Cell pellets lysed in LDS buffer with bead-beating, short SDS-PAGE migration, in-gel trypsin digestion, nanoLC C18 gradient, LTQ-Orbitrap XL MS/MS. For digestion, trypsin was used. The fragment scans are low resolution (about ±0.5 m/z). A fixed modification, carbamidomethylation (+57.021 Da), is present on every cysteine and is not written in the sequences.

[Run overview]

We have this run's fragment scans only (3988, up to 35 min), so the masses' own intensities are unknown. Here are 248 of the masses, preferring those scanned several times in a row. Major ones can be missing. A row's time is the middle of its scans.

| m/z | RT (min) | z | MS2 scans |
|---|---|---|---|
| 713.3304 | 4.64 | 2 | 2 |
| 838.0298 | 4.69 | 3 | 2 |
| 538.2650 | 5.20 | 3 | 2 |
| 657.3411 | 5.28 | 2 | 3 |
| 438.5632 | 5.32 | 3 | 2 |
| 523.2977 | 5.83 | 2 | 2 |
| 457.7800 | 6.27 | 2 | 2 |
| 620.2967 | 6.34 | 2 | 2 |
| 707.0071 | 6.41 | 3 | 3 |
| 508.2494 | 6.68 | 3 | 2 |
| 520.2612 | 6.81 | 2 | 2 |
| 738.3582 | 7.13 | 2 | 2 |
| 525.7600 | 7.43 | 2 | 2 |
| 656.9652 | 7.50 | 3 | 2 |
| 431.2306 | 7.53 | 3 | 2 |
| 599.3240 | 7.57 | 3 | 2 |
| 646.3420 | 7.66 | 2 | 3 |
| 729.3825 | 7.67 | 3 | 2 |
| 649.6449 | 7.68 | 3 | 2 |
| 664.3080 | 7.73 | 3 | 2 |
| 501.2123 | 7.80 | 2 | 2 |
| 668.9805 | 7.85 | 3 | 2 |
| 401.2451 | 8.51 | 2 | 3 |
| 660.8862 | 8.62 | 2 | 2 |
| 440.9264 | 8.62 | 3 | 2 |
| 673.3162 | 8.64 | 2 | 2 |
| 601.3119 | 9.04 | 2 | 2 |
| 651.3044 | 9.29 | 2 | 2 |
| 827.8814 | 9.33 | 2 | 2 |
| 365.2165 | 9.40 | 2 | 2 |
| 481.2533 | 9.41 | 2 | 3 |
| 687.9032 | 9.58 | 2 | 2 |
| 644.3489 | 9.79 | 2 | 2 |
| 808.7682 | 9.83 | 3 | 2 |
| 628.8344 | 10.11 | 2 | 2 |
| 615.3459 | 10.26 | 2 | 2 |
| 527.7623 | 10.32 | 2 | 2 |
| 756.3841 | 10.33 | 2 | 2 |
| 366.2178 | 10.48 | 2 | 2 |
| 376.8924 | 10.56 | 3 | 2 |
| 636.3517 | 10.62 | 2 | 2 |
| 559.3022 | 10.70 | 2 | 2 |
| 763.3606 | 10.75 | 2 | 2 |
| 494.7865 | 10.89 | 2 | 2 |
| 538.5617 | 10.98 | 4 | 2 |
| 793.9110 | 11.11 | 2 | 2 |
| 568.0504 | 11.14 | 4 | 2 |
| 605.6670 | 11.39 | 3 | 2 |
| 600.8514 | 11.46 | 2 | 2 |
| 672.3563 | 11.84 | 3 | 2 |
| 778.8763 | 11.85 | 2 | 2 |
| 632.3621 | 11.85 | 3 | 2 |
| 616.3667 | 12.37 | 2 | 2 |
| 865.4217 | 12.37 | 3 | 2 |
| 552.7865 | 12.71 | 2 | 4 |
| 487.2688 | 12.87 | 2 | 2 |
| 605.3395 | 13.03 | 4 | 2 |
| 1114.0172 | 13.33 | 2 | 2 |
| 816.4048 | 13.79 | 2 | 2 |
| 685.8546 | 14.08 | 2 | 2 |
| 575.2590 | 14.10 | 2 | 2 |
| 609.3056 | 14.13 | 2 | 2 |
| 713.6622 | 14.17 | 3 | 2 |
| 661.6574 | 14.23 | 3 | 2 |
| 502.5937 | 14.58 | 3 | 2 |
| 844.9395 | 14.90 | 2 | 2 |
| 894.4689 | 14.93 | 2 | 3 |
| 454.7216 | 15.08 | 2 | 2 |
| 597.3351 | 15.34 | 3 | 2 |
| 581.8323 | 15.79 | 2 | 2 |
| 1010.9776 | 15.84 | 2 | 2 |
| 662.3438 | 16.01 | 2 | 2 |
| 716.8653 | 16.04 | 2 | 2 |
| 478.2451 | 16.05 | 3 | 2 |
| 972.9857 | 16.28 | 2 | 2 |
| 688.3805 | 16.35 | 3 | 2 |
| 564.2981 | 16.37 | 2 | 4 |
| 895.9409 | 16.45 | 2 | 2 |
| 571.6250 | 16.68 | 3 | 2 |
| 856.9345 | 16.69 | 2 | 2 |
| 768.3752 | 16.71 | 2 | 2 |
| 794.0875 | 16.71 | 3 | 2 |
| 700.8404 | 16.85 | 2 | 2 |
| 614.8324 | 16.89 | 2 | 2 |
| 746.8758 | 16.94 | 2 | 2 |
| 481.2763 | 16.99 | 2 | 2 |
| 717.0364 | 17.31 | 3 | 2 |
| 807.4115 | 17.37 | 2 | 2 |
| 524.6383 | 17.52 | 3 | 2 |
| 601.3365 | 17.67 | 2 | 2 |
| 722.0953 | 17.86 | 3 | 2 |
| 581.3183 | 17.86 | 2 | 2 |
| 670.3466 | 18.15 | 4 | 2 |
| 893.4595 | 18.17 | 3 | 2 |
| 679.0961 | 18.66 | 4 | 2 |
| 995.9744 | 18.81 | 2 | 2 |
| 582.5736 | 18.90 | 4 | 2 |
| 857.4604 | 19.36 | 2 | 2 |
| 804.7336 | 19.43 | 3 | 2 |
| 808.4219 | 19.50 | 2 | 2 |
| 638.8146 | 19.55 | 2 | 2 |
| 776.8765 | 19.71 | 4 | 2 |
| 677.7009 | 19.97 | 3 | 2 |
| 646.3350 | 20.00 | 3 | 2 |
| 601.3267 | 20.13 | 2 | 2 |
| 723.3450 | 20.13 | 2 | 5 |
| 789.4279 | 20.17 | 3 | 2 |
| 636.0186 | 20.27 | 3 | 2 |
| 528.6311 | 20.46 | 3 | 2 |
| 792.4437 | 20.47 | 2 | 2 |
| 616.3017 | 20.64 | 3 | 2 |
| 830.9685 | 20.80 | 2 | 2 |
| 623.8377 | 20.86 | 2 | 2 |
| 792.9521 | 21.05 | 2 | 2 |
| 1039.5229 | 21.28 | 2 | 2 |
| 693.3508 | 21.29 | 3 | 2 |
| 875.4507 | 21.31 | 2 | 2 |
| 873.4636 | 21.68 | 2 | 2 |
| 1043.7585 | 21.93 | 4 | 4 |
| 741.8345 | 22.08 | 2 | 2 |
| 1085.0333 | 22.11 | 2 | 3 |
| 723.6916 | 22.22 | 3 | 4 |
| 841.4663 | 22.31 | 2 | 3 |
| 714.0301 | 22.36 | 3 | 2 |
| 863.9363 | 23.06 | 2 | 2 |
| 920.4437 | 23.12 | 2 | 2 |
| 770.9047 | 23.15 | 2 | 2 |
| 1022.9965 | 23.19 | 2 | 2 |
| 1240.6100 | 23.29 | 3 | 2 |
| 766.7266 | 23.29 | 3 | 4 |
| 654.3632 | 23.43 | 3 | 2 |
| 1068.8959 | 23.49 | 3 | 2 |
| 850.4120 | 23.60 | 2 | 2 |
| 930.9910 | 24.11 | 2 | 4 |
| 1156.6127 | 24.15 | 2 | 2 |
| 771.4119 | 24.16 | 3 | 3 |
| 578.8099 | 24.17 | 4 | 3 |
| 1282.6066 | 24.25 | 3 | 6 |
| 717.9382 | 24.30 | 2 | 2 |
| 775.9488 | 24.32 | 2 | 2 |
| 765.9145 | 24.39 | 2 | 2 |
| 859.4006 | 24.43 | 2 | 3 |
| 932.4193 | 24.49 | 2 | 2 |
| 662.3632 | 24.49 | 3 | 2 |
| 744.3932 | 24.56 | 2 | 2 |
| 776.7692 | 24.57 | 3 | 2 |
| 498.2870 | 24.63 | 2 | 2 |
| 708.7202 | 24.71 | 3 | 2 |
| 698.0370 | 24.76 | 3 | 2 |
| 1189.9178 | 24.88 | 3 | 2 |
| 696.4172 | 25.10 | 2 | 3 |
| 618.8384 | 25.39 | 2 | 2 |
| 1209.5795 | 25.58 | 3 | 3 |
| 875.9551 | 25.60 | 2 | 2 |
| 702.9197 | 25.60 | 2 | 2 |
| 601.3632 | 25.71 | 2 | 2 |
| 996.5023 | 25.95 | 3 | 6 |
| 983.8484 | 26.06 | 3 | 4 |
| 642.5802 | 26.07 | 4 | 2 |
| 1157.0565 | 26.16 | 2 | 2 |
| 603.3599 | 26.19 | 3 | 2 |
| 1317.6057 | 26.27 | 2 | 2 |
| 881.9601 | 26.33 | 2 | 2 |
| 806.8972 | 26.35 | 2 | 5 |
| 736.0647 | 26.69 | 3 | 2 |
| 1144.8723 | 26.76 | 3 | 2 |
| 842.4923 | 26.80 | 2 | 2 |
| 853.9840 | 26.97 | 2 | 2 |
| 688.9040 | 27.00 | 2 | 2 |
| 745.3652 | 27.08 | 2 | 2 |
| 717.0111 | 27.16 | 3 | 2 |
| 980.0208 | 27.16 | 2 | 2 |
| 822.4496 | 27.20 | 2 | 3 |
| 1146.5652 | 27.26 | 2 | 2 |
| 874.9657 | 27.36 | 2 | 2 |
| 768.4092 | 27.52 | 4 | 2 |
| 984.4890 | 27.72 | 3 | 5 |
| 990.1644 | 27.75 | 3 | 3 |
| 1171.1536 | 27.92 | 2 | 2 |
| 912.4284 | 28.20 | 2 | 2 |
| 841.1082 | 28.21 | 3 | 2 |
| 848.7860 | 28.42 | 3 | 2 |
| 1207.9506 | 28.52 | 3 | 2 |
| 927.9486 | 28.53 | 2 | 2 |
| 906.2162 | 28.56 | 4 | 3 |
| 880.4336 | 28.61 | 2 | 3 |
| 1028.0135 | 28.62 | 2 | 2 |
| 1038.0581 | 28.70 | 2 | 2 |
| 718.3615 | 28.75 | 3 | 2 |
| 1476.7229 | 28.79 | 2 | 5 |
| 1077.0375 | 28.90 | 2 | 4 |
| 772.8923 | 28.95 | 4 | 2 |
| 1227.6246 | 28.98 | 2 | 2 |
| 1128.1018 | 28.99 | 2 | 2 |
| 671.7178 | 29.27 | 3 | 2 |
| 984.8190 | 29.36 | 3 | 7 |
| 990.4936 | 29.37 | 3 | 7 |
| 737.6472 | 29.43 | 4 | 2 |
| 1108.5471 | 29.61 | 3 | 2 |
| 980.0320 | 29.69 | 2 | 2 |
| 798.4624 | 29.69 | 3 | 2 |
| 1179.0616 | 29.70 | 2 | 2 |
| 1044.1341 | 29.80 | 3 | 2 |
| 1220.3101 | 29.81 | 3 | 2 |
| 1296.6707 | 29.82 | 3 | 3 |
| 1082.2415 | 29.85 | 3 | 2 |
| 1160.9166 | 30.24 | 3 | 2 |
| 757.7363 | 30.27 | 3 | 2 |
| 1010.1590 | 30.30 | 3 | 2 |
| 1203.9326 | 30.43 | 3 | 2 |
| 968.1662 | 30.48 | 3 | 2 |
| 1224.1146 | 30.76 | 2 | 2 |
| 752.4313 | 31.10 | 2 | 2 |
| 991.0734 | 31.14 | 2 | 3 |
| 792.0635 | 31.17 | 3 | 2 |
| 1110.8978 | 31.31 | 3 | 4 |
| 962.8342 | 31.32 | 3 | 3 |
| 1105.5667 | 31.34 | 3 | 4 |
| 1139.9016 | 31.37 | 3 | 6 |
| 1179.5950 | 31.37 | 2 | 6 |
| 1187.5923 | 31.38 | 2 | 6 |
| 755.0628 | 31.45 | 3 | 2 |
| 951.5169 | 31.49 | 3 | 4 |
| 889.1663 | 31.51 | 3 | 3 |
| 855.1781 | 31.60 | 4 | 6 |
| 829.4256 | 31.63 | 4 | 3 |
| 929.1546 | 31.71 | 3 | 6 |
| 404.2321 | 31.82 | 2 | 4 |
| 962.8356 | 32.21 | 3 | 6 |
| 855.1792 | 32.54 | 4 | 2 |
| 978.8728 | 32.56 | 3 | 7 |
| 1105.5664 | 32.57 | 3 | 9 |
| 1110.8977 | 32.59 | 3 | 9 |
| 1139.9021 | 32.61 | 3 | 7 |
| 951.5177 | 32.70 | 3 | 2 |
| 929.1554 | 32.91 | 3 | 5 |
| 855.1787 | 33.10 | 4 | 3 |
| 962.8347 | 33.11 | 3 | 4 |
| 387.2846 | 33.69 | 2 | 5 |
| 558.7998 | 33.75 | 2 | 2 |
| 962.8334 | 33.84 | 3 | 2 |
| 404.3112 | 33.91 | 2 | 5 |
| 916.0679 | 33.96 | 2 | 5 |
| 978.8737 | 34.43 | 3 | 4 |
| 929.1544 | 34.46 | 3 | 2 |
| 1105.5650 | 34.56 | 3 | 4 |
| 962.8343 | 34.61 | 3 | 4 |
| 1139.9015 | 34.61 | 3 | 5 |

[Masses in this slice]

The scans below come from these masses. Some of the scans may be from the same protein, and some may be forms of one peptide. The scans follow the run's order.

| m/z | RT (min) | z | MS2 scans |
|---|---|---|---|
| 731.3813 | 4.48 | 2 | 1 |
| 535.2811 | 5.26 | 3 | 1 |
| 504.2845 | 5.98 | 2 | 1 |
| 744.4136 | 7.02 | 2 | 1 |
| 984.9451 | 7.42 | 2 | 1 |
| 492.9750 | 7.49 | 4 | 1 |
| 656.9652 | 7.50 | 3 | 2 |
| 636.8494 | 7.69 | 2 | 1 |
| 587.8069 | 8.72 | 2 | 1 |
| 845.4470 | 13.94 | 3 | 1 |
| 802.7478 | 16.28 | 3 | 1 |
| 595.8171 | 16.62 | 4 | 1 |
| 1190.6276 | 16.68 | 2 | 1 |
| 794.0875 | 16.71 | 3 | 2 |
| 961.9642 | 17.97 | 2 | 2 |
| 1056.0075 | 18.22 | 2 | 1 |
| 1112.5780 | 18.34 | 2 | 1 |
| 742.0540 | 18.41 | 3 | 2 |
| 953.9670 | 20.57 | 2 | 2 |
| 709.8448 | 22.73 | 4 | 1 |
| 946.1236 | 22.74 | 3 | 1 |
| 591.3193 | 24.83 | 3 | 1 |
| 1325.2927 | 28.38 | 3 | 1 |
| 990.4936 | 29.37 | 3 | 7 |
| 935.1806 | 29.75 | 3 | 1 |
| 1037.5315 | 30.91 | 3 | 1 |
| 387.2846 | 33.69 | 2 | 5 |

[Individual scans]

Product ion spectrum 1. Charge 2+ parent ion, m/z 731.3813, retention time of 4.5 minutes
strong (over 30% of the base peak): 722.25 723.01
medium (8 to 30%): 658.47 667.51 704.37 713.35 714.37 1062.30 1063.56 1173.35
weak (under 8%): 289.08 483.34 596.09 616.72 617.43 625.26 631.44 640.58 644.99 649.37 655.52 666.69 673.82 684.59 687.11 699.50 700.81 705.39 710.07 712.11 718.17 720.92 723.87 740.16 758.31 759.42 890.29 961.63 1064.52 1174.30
ID: EAAKTAADKTADAAK (confidence 0.99)
From: Lipoprotein (GJQ57_23980, A0A7X2HS98, Ralstonia pickettii)
Matched peaks:
- 289.08: y3
- 704.37: y7
- 890.29: y9
- 1062.30: y11
- 631.44: y13^2+
- 758.31: b8
- 1173.35: b12
- 483.34: b5-H2O
- 625.26: b7-H2O
- 740.16: b8-H2O
- 722.25: precursor-H2O^2+
- 705.39: y7 13C
- 1174.30: b12 13C

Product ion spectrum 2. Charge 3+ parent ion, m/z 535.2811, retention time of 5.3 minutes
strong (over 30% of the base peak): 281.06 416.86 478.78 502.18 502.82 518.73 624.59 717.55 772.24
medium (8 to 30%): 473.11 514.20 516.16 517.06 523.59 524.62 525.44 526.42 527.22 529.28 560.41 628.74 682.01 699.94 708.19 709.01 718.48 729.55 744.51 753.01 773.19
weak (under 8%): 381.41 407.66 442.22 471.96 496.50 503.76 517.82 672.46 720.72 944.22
ID: VAADKTADATKEAANK (confidence 0.99)
From: Lipoprotein (GJQ57_23980, A0A7X2HS98, Ralstonia pickettii)
Matched peaks:
- 381.41: y7^2+
- 560.41: y11^2+
- 624.59: y12^2+
- 682.01: y13^2+
- 717.55: y14^2+
- 478.78: y14^3+
- 753.01: y15^2+
- 772.24: b8
- 944.22: b10
- 672.46: b14^2+
- 729.55: b15^2+
- 514.20: y5-H2O
- 407.66: y8-H2O^2+
- 416.86: y8^2+ or y12^3+
- 529.28: precursor-H2O^3+
- 773.19: b8 13C

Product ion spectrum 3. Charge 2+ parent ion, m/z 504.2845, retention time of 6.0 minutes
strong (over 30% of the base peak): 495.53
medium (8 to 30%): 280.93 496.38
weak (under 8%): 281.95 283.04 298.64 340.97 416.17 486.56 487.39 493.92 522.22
ID: QLVQGHTPK (confidence 0.60)
From: DNA-directed RNA polymerase subunit omega (rpoZ, B2U8D3, Ralstonia pickettii), if the peptide is right
Matched peaks:
- 495.53: precursor-H2O^2+

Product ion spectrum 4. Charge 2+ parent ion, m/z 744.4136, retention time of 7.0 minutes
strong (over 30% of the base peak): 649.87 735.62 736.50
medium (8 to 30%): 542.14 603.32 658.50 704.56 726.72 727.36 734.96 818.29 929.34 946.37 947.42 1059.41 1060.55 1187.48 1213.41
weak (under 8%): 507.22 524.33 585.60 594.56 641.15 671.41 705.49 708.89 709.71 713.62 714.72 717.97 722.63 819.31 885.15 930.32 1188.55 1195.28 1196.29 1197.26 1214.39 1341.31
ID: ATQQLQNTSQLKK (confidence 0.99)
From: Large ribosomal subunit protein uL29 (rpmC, B2UEL1, Ralstonia pickettii)
Matched peaks:
- 603.32: y5
- 818.29: y7
- 946.37: y8
- 1059.41: y9
- 1187.48: y10
- 658.50: y11^2+
- 708.89: y12^2+
- 542.14: b5
- 885.15: b8
- 1213.41: b11
- 929.34: y8-NH3
- 735.62: precursor-H2O^2+
- 819.31: y7 13C
- 930.32: y8-NH3 13C
- 947.42: y8 13C
- 1060.55: y9 13C
- 1188.55: y10 13C
- 1214.39: b11 13C

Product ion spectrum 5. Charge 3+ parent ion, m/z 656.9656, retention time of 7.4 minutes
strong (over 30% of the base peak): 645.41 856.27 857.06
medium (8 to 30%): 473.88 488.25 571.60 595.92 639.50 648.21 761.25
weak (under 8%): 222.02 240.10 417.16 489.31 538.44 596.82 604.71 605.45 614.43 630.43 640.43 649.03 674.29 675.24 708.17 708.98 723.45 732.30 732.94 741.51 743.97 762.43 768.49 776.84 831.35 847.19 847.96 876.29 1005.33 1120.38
ID: EKPQATGHDEDSWAQNR (confidence 0.99)
From: Peptidoglycan-associated lipoprotein (pal, A0A2P4RIJ5, Ralstonia pickettii)
Matched peaks:
- 417.16: y3
- 488.25: y4
- 674.29: y5
- 761.25: y6
- 876.29: y7
- 1005.33: y8
- 1120.38: y9
- 708.17: y12^2+
- 743.97: y13^2+
- 856.27: y15^2+
- 571.60: y15^3+
- 604.71: b11^2+
- 648.21: b12^2+
- 776.84: b14^2+
- 240.10: b2-H2O
- 831.35: b8-H2O
- 473.88: b9-H2O^2+
- 595.92: b11-H2O^2+
- 639.50: b12-H2O^2+
- 732.30: b13-H2O^2+
- 489.31: y4 13C
- 675.24: y5 13C
- 762.43: y6 13C

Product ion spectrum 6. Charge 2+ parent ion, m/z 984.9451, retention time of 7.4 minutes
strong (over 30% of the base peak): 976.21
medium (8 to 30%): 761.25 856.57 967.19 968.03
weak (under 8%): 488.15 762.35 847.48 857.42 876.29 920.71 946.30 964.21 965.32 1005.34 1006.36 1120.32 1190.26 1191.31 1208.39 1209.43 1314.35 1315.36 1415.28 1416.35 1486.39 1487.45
Same neutral mass as scan 5, in a different charge state and at about the same time. Shared peaks include scan 5's y4, y6, y7, y8 and y15^2+.
ID: EKPQATGHDEDSWAQNR (confidence 0.99)
From: Peptidoglycan-associated lipoprotein (pal, A0A2P4RIJ5, Ralstonia pickettii)
Matched peaks:
- 488.15: y4
- 761.25: y6
- 876.29: y7
- 1005.34: y8
- 856.57: y15^2+
- 920.71: y16^2+
- 1208.39: b11
- 946.30: b9-H2O
- 1190.26: b11-H2O
- 976.21: precursor-H2O^2+
- 762.35: y6 13C
- 1006.36: y8 13C
- 1209.43: b11 13C

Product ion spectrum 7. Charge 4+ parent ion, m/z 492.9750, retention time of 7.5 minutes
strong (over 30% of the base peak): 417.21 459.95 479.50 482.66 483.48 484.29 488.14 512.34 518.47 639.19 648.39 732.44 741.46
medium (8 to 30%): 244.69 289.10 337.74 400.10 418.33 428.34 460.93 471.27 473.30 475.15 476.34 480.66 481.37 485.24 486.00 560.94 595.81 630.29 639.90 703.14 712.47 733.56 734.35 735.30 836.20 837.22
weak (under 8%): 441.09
The same neutral mass as scan 5, at another charge and at about the same time. Shared peaks include scan 5's b12^2+, y3 and y4.
ID: EKPQATGHDEDSWAQNR (confidence 0.99)
From: Peptidoglycan-associated lipoprotein (pal, A0A2P4RIJ5, Ralstonia pickettii)
Matched peaks:
- 289.10: y2
- 417.21: y3
- 488.14: y4
- 244.69: y4^2+
- 337.74: y5^2+
- 560.94: y9^2+
- 712.47: b7
- 482.66: b9^2+
- 648.39: b12^2+
- 741.46: b13^2+
- 518.47: b14^3+
- 471.27: y4-NH3
- 595.81: b11-H2O^2+
- 732.44: b13-H2O^2+
- 418.33: y3 13C

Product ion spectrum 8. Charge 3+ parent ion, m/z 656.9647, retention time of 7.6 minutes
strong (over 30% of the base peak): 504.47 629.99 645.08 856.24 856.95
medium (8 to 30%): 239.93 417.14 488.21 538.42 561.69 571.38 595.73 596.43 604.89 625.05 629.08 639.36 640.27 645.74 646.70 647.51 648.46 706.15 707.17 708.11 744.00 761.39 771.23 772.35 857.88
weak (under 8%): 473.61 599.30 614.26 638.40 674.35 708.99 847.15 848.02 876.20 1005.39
Same precursor as scan 5 and at about the same time. The peaks in common include scan 5's y4, y5, y6, y7, y8, y13^2+, y15^2+ and y15^3+.
ID: EKPQATGHDEDSWAQNR (confidence 0.99)
From: Peptidoglycan-associated lipoprotein (pal, A0A2P4RIJ5, Ralstonia pickettii)
Matched peaks:
- 417.14: y3
- 488.21: y4
- 674.35: y5
- 761.39: y6
- 876.20: y7
- 1005.39: y8
- 629.08: y10^2+
- 744.00: y13^2+
- 856.24: y15^2+
- 571.38: y15^3+
- 614.26: y16^3+
- 604.89: b11^2+
- 638.40: b6-NH3
- 473.61: b9-H2O^2+
- 538.42: b10-H2O^2+
- 595.73: b11-H2O^2+
- 639.36: b12-H2O^2+

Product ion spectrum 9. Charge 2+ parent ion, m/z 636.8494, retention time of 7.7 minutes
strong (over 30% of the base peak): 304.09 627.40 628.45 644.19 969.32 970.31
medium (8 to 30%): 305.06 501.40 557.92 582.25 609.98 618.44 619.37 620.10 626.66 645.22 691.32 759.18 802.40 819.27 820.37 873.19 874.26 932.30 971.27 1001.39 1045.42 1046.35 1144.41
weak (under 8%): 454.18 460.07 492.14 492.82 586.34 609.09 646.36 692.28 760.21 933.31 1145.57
ID: KVLIQGNTDER (confidence 0.99)
From: Peptidoglycan-associated lipoprotein (pal, A0A2P4RIJ5, Ralstonia pickettii)
Matched peaks:
- 304.09: y2
- 691.32: y6
- 819.27: y7
- 932.30: y8
- 1045.42: y9
- 1144.41: y10
- 454.18: b4
- 582.25: b5
- 969.32: b9
- 627.40: precursor-H2O^2+
- 692.28: y6 13C
- 820.37: y7 13C
- 933.31: y8 13C
- 970.31: b9 13C
- 1046.35: y9 13C
- 1145.57: y10 13C

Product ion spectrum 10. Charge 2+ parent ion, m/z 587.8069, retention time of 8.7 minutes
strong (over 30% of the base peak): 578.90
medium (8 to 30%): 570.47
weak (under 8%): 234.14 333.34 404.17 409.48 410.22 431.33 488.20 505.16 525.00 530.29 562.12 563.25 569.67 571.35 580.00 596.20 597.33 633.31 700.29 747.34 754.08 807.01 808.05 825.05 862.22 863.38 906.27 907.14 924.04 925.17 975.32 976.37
ID: QALDNAGTAVSK (confidence 0.99)
From: Lipoprotein (GJQ57_23980, A0A7X2HS98, Ralstonia pickettii)
Matched peaks:
- 234.14: y2
- 562.12: y6
- 747.34: y8
- 862.22: y9
- 975.32: y10
- 596.20: b6-NH3
- 578.90: precursor-H2O^2+
- 563.25: y6 13C
- 597.33: b6-NH3 13C
- 863.38: y9 13C
- 976.37: y10 13C

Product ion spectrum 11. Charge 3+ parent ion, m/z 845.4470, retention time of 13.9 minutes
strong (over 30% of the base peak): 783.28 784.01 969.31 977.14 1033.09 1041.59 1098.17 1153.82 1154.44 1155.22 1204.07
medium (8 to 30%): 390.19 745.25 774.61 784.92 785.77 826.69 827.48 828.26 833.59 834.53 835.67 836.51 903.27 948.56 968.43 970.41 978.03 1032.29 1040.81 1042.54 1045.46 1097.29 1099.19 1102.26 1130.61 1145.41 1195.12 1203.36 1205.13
ID: KVLIQGNTDERGTSEYNLALGQK (confidence 0.99)
From: Peptidoglycan-associated lipoprotein (pal, A0A2P4RIJ5, Ralstonia pickettii)
Matched peaks:
- 783.28: y14^2+
- 948.56: y17^2+
- 977.14: y18^2+
- 1040.81: y19^2+
- 1154.44: y21^2+
- 1204.07: y22^2+
- 969.31: b9
- 1045.46: b19^2+
- 1102.26: b20^2+
- 1130.61: b21^2+
- 774.61: y14-H2O^2+
- 970.41: b9 13C

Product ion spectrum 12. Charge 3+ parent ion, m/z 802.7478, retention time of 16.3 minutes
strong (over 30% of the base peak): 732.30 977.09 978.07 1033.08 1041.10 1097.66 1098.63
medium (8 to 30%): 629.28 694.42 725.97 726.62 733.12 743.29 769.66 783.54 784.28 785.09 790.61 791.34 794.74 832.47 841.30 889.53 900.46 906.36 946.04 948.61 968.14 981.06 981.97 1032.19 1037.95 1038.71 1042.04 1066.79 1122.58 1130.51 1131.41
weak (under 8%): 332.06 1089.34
Against scan 11, the neutral mass is about 128.10 Da lighter. Recurring here: that scan's y14^2+, y17^2+, y18^2+ and y19^2+. Shifted by that mass, divided by the ion's charge: that scan's b20^2+ to 1037.95 (b19^2+ here), b21^2+ to 1066.79 (b20^2+ here).
ID: VLIQGNTDERGTSEYNLALGQK (confidence 0.99)
From: Peptidoglycan-associated lipoprotein (pal, A0A2P4RIJ5, Ralstonia pickettii)
Matched peaks:
- 332.06: y3
- 629.28: y6
- 743.29: y7
- 906.36: y8
- 1122.58: y10
- 783.54: y14^2+
- 948.61: y17^2+
- 977.09: y18^2+
- 1041.10: y19^2+
- 694.42: y19^3+
- 1097.66: y20^2+
- 732.30: y20^3+
- 946.04: b17^2+
- 981.97: b18^2+
- 1037.95: b19^2+
- 1066.79: b20^2+
- 1130.51: b21^2+
- 968.14: y18-H2O^2+
- 1032.19: y19-H2O^2+
- 1089.34: y20-NH3^2+
- 841.30: b8 or y15^2+
- 889.53: b16^2+ or y8-NH3

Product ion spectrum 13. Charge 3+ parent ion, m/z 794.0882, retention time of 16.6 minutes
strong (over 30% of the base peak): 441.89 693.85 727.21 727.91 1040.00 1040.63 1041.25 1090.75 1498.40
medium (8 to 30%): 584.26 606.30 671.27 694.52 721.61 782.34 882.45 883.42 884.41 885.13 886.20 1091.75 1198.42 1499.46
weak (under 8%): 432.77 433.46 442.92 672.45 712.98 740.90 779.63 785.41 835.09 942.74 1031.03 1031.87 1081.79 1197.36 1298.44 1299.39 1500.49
ID: TVTPVDVGRDELTDPNSPLAKR (confidence 0.99)
From: Peptidoglycan-associated lipoprotein (pal, A0A2P4RIJ5, Ralstonia pickettii)
Matched peaks:
- 584.26: y5
- 671.27: y6
- 785.41: y7
- 882.45: y8
- 441.89: y8^2+
- 606.30: y11^2+
- 835.09: y15^2+
- 884.41: y16^2+
- 1040.00: y19^2+
- 693.85: y19^3+
- 1090.75: y20^2+
- 727.21: y20^3+
- 740.90: b14-H2O^2+
- 721.61: y20-H2O^3+ or y20-NH3^3+
- 672.45: y6 13C
- 883.42: y8 13C

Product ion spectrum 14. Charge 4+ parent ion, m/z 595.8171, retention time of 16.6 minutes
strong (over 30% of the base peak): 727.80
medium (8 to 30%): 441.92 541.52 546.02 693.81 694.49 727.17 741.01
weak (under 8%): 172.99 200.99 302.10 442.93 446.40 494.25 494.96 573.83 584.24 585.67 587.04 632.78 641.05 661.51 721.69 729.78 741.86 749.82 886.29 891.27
ID: TVTPVDVGRDELTDPNSPLAKR (confidence 0.90)
From: Peptidoglycan-associated lipoprotein (pal, A0A2P4RIJ5, Ralstonia pickettii)
Matched peaks:
- 693.81: y19^3+
- 200.99: b2
- 585.67: b11^2+
- 741.01: b14-H2O^2+

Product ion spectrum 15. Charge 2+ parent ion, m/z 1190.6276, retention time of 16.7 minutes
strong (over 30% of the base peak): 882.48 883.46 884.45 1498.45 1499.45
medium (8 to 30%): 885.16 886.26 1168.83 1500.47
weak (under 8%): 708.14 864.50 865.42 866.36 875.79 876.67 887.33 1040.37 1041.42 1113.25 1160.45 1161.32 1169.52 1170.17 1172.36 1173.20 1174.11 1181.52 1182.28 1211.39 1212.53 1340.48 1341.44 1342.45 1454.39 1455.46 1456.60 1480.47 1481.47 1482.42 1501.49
ID: TVTPVDVGRDELTDPNSPLAKR (confidence 0.60)
From: Peptidoglycan-associated lipoprotein (pal, A0A2P4RIJ5, Ralstonia pickettii), if the peptide is right
Matched peaks:
- 882.48: y8
- 1340.48: y12
- 1455.46: y13
- 1040.37: b10
- 1169.52: b11
- 1498.45: b14
- 865.42: y8-NH3
- 1480.47: b14-H2O
- 1481.47: b14-NH3
- 1181.52: precursor-H2O^2+
- 866.36: y8-NH3 13C
- 883.46: y8 13C
- 1041.42: b10 13C
- 1341.44: y12 13C
- 1456.60: y13 13C
- 1482.42: b14-NH3 13C
- 1499.45: b14 13C

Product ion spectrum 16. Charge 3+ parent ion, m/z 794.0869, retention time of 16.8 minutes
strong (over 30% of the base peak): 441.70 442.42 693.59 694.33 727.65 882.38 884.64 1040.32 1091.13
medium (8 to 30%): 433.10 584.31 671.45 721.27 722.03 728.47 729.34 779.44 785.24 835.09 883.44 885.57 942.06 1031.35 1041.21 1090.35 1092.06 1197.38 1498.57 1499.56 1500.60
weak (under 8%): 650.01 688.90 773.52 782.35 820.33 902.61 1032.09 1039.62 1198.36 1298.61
Same precursor as scan 13 and at about the same time. Shared peaks include scan 13's y5, y7, y8, y15^2+, y16^2+, y19^3+, y20^2+ and y20^3+.
ID: TVTPVDVGRDELTDPNSPLAKR (confidence 0.99)
From: Peptidoglycan-associated lipoprotein (pal, A0A2P4RIJ5, Ralstonia pickettii)
Matched peaks:
- 584.31: y5
- 785.24: y7
- 882.38: y8
- 835.09: y15^2+
- 884.64: y16^2+
- 942.06: y17^2+
- 693.59: y19^3+
- 1090.35: y20^2+
- 727.65: y20^3+
- 1498.57: b14
- 1039.62: b20^2+
- 694.33: b7-H2O
- 441.70: y8^2+ or y12-H2O^3+
- 1040.32: b10 or y19^2+
- 883.44: y8 13C
- 1499.56: b14 13C

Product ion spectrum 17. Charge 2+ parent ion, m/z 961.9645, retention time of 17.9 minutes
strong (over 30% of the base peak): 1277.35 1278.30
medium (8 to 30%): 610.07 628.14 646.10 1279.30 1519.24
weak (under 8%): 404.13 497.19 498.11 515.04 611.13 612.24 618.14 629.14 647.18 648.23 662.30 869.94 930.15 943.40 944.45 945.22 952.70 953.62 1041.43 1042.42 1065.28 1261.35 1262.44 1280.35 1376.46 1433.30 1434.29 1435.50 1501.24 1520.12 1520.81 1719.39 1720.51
ID: ALSSMGVPDSQM(+15.99)EAVSLGK (confidence 0.90)
From: Peptidoglycan-associated lipoprotein (pal, A0A2P4RIJ5, Ralstonia pickettii)
Matched peaks:
- 404.13: y4
- 1065.28: y10
- 1277.35: y12
- 1376.46: y13
- 1433.30: y14
- 869.94: y17^2+
- 646.10: b7
- 1519.24: b15
- 1719.39: b17
- 628.14: b7-H2O
- 618.14: a7
- 952.70: precursor-H2O^2+
- 629.14: b7-H2O 13C
- 647.18: b7 13C
- 1278.30: y12 13C
- 1434.29: y14 13C
- 1520.12: b15 13C

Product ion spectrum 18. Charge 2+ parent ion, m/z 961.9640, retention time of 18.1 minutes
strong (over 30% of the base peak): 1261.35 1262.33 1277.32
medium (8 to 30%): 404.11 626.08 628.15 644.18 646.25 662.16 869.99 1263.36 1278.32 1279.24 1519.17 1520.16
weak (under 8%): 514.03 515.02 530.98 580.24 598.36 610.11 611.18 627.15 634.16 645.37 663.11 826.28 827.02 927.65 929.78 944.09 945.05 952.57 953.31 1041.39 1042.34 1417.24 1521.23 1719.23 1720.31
ID: ALSSM(+15.99)GVPDSQMEAVSLGK (confidence 0.75) or ALSSMGVPDSQM(+15.99)EAVSLGK (confidence 0.15)
From: Peptidoglycan-associated lipoprotein (pal, A0A2P4RIJ5, Ralstonia pickettii)
Matched peaks (best match):
- 404.11: y4
- 1261.35: y12
- 826.28: y16^2+
- 869.99: y17^2+
- 662.16: b7
- 644.18: b7-H2O
- 634.16: a7
- 645.37: b7-H2O 13C
- 663.11: b7 13C
- 1262.33: y12 13C

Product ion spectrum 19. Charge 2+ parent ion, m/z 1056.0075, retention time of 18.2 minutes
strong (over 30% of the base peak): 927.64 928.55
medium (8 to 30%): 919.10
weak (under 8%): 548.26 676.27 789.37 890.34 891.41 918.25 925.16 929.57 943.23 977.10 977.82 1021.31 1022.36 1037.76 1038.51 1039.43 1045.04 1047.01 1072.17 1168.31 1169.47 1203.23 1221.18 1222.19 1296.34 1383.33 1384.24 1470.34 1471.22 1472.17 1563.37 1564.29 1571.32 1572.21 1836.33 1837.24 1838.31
ID: GTVPGQTSSGAFMTLQSADGAK (confidence 0.99)
From: Copper chaperone PCu(A)C (R38712_02715, A0ABM9INU5, Ralstonia pickettii)
Matched peaks:
- 548.26: y6
- 676.27: y7
- 890.34: y9
- 1021.31: y10
- 1168.31: y11
- 927.64: y19^2+
- 977.10: y20^2+
- 918.25: y19-H2O^2+
- 1047.01: precursor-H2O^2+
- 891.41: y9 13C
- 1022.36: y10 13C
- 1169.47: y11 13C

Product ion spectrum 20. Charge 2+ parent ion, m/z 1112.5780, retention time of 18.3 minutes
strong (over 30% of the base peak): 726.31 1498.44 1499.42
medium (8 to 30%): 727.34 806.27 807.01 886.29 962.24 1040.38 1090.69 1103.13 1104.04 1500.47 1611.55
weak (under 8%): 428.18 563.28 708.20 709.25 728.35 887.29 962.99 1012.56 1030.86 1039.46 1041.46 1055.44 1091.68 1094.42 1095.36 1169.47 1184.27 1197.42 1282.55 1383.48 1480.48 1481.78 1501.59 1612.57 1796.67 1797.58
Compared with scan 16, this peptide measures about 156.10 Da lighter. Shared peaks include scan 16's b14 and b20^2+. Shifted by that mass, divided by the ion's charge: that scan's y5 to 428.18 (y4 here), y8 to 726.31 (y7 here), y16^2+ to 806.27 (y15^2+ here).
ID: TVTPVDVGRDELTDPNSPLAK (confidence 0.99)
From: Peptidoglycan-associated lipoprotein (pal, A0A2P4RIJ5, Ralstonia pickettii)
Matched peaks:
- 428.18: y4
- 726.31: y7
- 1055.44: y10
- 1184.27: y11
- 1611.55: y15
- 806.27: y15^2+
- 962.24: y18^2+
- 1040.38: b10
- 1169.47: b11
- 1282.55: b12
- 1383.48: b13
- 1498.44: b14
- 1796.67: b17
- 1039.46: b20^2+
- 708.20: y7-H2O
- 709.25: y7-NH3
- 1480.48: b14-H2O
- 1103.13: precursor-H2O^2+
- 727.34: y7 13C
- 1041.46: b10 13C
- 1499.42: b14 13C
- 1612.57: y15 13C
- 1797.58: b17 13C

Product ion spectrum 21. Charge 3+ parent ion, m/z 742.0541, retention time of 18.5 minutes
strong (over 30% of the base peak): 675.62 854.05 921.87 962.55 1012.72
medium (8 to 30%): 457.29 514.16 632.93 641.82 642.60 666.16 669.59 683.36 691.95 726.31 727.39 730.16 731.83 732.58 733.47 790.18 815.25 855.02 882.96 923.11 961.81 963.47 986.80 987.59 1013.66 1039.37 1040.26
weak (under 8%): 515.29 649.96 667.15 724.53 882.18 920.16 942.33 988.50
Against scan 16, the neutral mass is about 156.10 Da lighter. Moved by the same mass, divided by the ion's charge: scan 16's y8 to 726.31 (y7 here), y20^2+ to 1012.72 (y19^2+ here), y20^3+ to 675.62 (y19^3+ here).
ID: TVTPVDVGRDELTDPNSPLAK (confidence 0.90)
From: Peptidoglycan-associated lipoprotein (pal, A0A2P4RIJ5, Ralstonia pickettii)
Matched peaks:
- 726.31: y7
- 942.33: y9
- 1012.72: y19^2+
- 675.62: y19^3+
- 632.93: b12-H2O^2+
- 683.36: b13-H2O^2+

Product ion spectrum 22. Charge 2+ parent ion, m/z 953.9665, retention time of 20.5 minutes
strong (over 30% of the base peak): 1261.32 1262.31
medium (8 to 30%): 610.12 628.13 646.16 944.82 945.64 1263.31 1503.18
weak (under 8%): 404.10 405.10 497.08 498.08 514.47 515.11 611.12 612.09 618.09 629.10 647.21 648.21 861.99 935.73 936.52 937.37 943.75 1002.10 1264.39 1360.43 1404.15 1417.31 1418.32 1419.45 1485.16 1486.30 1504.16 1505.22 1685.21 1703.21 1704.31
Against scan 17, the neutral mass is about 16.00 Da lighter. Recurring here: scan 17's b7 and y4. Moved by the same mass, divided by the ion's charge: scan 17's y12 to 1261.32, y13 to 1360.43, y17^2+ to 861.99.
ID: ALSSMGVPDSQMEAVSLGK (confidence 0.90)
From: Peptidoglycan-associated lipoprotein (pal, A0A2P4RIJ5, Ralstonia pickettii)
Matched peaks:
- 404.10: y4
- 1261.32: y12
- 1360.43: y13
- 861.99: y17^2+
- 646.16: b7
- 628.13: b7-H2O
- 618.09: a7
- 944.82: precursor-H2O^2+
- 405.10: y4 13C
- 629.10: b7-H2O 13C
- 647.21: b7 13C
- 1262.31: y12 13C

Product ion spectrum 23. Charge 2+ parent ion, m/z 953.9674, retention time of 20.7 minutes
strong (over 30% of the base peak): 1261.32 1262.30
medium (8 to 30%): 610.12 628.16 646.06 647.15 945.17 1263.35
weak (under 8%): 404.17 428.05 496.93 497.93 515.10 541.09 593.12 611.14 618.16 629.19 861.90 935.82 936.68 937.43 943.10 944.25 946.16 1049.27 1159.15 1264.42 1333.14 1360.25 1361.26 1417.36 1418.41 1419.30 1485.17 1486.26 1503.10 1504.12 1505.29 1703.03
Same precursor as scan 22 and at about the same time. Shared peaks include that scan's b7, y4, y12, y13 and y17^2+.
ID: ALSSMGVPDSQMEAVSLGK (confidence 0.90)
From: Peptidoglycan-associated lipoprotein (pal, A0A2P4RIJ5, Ralstonia pickettii)
Matched peaks:
- 404.17: y4
- 1261.32: y12
- 1360.25: y13
- 1417.36: y14
- 861.90: y17^2+
- 646.06: b7
- 944.25: y9-H2O
- 628.16: b7-H2O
- 629.19: b7-H2O 13C
- 647.15: b7 13C
- 1262.30: y12 13C
- 1361.26: y13 13C
- 1418.41: y14 13C

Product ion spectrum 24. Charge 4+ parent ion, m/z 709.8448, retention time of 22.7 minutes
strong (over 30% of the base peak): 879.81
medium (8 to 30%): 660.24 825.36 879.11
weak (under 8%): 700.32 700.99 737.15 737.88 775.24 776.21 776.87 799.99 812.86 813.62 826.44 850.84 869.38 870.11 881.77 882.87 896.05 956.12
ID: SIYFDFDSYSVKPEYQGLLGQHSR (confidence 0.60)
From: Peptidoglycan-associated lipoprotein (pal, A0A2P4RIJ5, Ralstonia pickettii), if the peptide is right
Matched peaks:
- 825.36: y21^3+
- 879.81: y22^3+

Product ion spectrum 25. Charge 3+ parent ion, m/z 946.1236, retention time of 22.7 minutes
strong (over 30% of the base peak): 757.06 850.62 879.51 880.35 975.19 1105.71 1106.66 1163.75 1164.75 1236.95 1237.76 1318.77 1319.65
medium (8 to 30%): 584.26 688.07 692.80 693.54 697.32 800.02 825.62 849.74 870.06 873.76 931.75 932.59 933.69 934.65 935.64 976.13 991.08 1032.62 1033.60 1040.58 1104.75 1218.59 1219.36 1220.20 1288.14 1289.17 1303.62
ID: SIYFDFDSYSVKPEYQGLLGQHSR (confidence 0.99)
From: Peptidoglycan-associated lipoprotein (pal, A0A2P4RIJ5, Ralstonia pickettii)
Matched peaks:
- 584.26: y5
- 697.32: y6
- 692.80: y12^2+
- 757.06: y13^2+
- 931.75: y16^2+
- 975.19: y17^2+
- 1032.62: y18^2+
- 1163.75: y20^2+
- 1236.95: y21^2+
- 1318.77: y22^2+
- 879.51: y22^3+
- 1288.14: b22^2+

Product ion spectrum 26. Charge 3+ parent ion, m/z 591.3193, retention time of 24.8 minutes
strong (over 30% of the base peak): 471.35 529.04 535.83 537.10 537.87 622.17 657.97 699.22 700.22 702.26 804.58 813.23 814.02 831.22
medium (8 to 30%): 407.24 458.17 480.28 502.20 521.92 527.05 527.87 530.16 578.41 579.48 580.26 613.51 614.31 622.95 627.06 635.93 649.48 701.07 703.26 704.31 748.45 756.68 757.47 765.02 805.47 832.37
ID: DKDVAGLNQELSELLK (confidence 0.99)
From: Large ribosomal subunit protein uL29 (rpmC, B2UEL1, Ralstonia pickettii)
Matched peaks:
- 502.20: y4
- 702.26: y6
- 831.22: y7
- 480.28: y8^2+
- 537.10: y9^2+
- 622.17: y11^2+
- 657.97: y12^2+
- 765.02: y14^2+
- 458.17: b4
- 529.04: b5
- 699.22: b7
- 407.24: b8^2+
- 471.35: b9^2+
- 535.83: b10^2+
- 635.93: b12^2+
- 756.68: b14^2+
- 813.23: b8 or b15^2+
- 530.16: b5 13C
- 703.26: y6 13C
- 832.37: y7 13C

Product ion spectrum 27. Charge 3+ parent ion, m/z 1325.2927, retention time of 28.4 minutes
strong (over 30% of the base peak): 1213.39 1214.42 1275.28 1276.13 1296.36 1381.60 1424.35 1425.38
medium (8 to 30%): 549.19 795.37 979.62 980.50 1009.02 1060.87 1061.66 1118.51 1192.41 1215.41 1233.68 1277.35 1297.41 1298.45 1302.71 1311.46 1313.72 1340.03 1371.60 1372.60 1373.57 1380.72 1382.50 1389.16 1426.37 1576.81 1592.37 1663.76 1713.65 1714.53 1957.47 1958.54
ID: LGDIIHSSPNYVGAPAFNYPDNMESAPYSAFVSTWR (confidence 0.90)
From: VWFA domain-containing protein (R38712_01727, A0ABM9IL31, Ralstonia pickettii)
Matched peaks:
- 549.19: y4
- 795.37: y6
- 1213.39: y10
- 1371.60: y12
- 1957.47: y17
- 979.62: y17^2+
- 1060.87: y18^2+
- 1275.28: y22^2+
- 1311.46: y23^2+
- 1340.03: y24^2+
- 1389.16: y25^2+
- 1192.41: y32^3+
- 1296.36: b12
- 1424.35: b14
- 1592.37: b16
- 1009.02: b19^2+
- 1381.60: b26^2+
- 1663.76: b31^2+
- 1713.65: b32^2+
- 1372.60: b26-NH3^2+ or b26-H2O^2+
- 1214.42: y10 13C
- 1297.41: b12 13C
- 1425.38: b14 13C
- 1958.54: y17 13C

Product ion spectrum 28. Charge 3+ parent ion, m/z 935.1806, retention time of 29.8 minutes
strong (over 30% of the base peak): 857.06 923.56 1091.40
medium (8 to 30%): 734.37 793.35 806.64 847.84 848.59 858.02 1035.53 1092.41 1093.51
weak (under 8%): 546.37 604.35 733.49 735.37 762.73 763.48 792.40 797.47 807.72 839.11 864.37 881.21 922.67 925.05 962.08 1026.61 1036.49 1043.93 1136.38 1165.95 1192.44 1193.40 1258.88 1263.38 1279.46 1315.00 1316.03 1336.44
ID: AAVKVPILANLTEFGSTPLFTTDELR (confidence 0.90)
From: 2-methylisocitrate lyase (prpB, A0A7X2L8W1, Ralstonia pickettii)
Matched peaks:
- 881.21: y7
- 1091.40: y9
- 1192.44: y10
- 1279.46: y11
- 1336.44: y12
- 792.40: b8
- 762.73: b15^2+
- 857.06: b17^2+
- 1035.53: b20^2+
- 1315.00: b25^2+
- 847.84: b17-H2O^2+
- 734.37: b14^2+ or y6
- 806.64: b16^2+ or y14^2+
- 1092.41: y9 13C

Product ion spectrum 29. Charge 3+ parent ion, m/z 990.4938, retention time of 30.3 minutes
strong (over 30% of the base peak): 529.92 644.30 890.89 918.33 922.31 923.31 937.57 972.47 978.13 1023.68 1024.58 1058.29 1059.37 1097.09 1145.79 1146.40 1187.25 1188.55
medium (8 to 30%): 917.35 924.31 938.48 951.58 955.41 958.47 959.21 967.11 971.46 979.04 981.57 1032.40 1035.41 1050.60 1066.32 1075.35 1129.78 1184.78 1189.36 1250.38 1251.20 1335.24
ID: no peptide assigned

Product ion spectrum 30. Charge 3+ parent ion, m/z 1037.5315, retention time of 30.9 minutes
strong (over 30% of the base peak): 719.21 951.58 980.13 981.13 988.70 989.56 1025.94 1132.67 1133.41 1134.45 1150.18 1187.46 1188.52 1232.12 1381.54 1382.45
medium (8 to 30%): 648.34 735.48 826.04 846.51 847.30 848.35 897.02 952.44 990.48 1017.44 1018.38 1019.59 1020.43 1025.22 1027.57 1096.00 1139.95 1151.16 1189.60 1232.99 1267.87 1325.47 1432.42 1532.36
ID: LGGTGNAYLSTDPATLQQQFQSIAADITTK (confidence 0.90)
From: VWFA domain-containing protein (R38712_01727, A0ABM9IL31, Ralstonia pickettii)
Matched peaks:
- 648.34: y6
- 719.21: y7
- 846.51: y15^2+
- 897.02: y16^2+
- 981.13: y18^2+
- 1132.67: y21^2+
- 847.30: b9
- 1150.18: b12
- 1139.95: b22^2+
- 1232.12: b24^2+
- 1267.87: b25^2+
- 1325.47: b26^2+
- 1381.54: b27^2+
- 1432.42: b28^2+
- 1017.44: b11-H2O
- 1018.38: b11-NH3
- 1133.41: b12-NH3
- 1187.46: b23-H2O^2+
- 848.35: b9 13C
- 1134.45: b12-NH3 13C
- 1151.16: b12 13C

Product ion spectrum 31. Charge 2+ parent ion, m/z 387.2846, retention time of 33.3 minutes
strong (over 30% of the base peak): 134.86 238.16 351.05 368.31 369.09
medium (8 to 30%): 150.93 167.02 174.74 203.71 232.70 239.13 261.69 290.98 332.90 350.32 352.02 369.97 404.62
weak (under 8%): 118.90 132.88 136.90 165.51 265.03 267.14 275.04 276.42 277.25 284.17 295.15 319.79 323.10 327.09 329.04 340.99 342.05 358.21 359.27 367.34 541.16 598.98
ID: unassigned

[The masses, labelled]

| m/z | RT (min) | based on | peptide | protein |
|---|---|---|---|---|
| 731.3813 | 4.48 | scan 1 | EAAKTAADKTADAAK | Lipoprotein (A0A7X2HS98) |
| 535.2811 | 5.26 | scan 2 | VAADKTADATKEAANK | Lipoprotein (A0A7X2HS98) |
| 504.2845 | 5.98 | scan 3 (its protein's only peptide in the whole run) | QLVQGHTPK (uncertain) | rpoZ, if the peptide is right (rests on one peptide) |
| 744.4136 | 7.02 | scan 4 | ATQQLQNTSQLKK | rpmC |
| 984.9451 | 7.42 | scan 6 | EKPQATGHDEDSWAQNR | pal |
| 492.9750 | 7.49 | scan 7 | EKPQATGHDEDSWAQNR | pal |
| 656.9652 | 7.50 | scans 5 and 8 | EKPQATGHDEDSWAQNR | pal |
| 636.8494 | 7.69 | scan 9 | KVLIQGNTDER | pal |
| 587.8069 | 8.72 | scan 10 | QALDNAGTAVSK | Lipoprotein (A0A7X2HS98) |
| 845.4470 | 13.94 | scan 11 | KVLIQGNTDERGTSEYNLALGQK | pal |
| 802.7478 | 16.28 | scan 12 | VLIQGNTDERGTSEYNLALGQK | pal |
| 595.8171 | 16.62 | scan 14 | TVTPVDVGRDELTDPNSPLAKR | pal |
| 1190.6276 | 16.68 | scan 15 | TVTPVDVGRDELTDPNSPLAKR (uncertain) | pal, if the peptide is right |
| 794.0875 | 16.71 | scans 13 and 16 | TVTPVDVGRDELTDPNSPLAKR | pal |
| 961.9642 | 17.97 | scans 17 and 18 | ALSSMGVPDSQM(+15.99)EAVSLGK | pal |
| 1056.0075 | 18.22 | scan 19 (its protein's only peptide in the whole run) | GTVPGQTSSGAFMTLQSADGAK | Copper chaperone PCu(A)C (A0ABM9INU5) (rests on one peptide) |
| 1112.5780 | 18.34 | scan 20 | TVTPVDVGRDELTDPNSPLAK | pal |
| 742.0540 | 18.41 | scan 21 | TVTPVDVGRDELTDPNSPLAK | pal |
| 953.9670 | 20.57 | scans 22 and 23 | ALSSMGVPDSQMEAVSLGK | pal |
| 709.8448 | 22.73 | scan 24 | SIYFDFDSYSVKPEYQGLLGQHSR (uncertain) | pal, if the peptide is right |
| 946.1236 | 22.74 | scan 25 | SIYFDFDSYSVKPEYQGLLGQHSR | pal |
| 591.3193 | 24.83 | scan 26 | DKDVAGLNQELSELLK | rpmC |
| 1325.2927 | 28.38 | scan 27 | LGDIIHSSPNYVGAPAFNYPDNMESAPYSAFVSTWR | VWFA domain-containing protein (A0ABM9IL31) |
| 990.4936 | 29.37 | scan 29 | unknown | - |
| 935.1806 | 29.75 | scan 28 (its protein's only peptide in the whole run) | AAVKVPILANLTEFGSTPLFTTDELR | prpB (rests on one peptide) |
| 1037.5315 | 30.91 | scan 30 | LGGTGNAYLSTDPATLQQQFQSIAADITTK | VWFA domain-containing protein (A0ABM9IL31) |
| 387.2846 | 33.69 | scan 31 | unknown | - |

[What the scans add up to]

- Scans 1, 2 and 10: 3 peptides of Lipoprotein (GJQ57_23980, A0A7X2HS98, Ralstonia pickettii). These scans cover residues 45-56 and 85-115 of its 122 residues.
- Scans 4 and 26: 2 peptides of Large ribosomal subunit protein uL29 (rpmC, B2UEL1, Ralstonia pickettii). These scans cover residues 8-23 and 33-45 of its 64 residues.
- Scans 5, 6, 7, 8, 9, 11, 12, 13, 14, 16, 17, 18, 20, 21, 22, 23 and 25: 8 peptides of Peptidoglycan-associated lipoprotein (pal, A0A2P4RIJ5, Ralstonia pickettii). These scans cover residues 48-93, 102-124 and 132-167 of its 173 residues. Scans 15 and 24 may belong here too.
- Scans 27 and 30: 2 peptides of VWFA domain-containing protein (R38712_01727, A0ABM9IL31, Ralstonia pickettii). These scans cover residues 420-449 and 600-635 of its 1122 residues.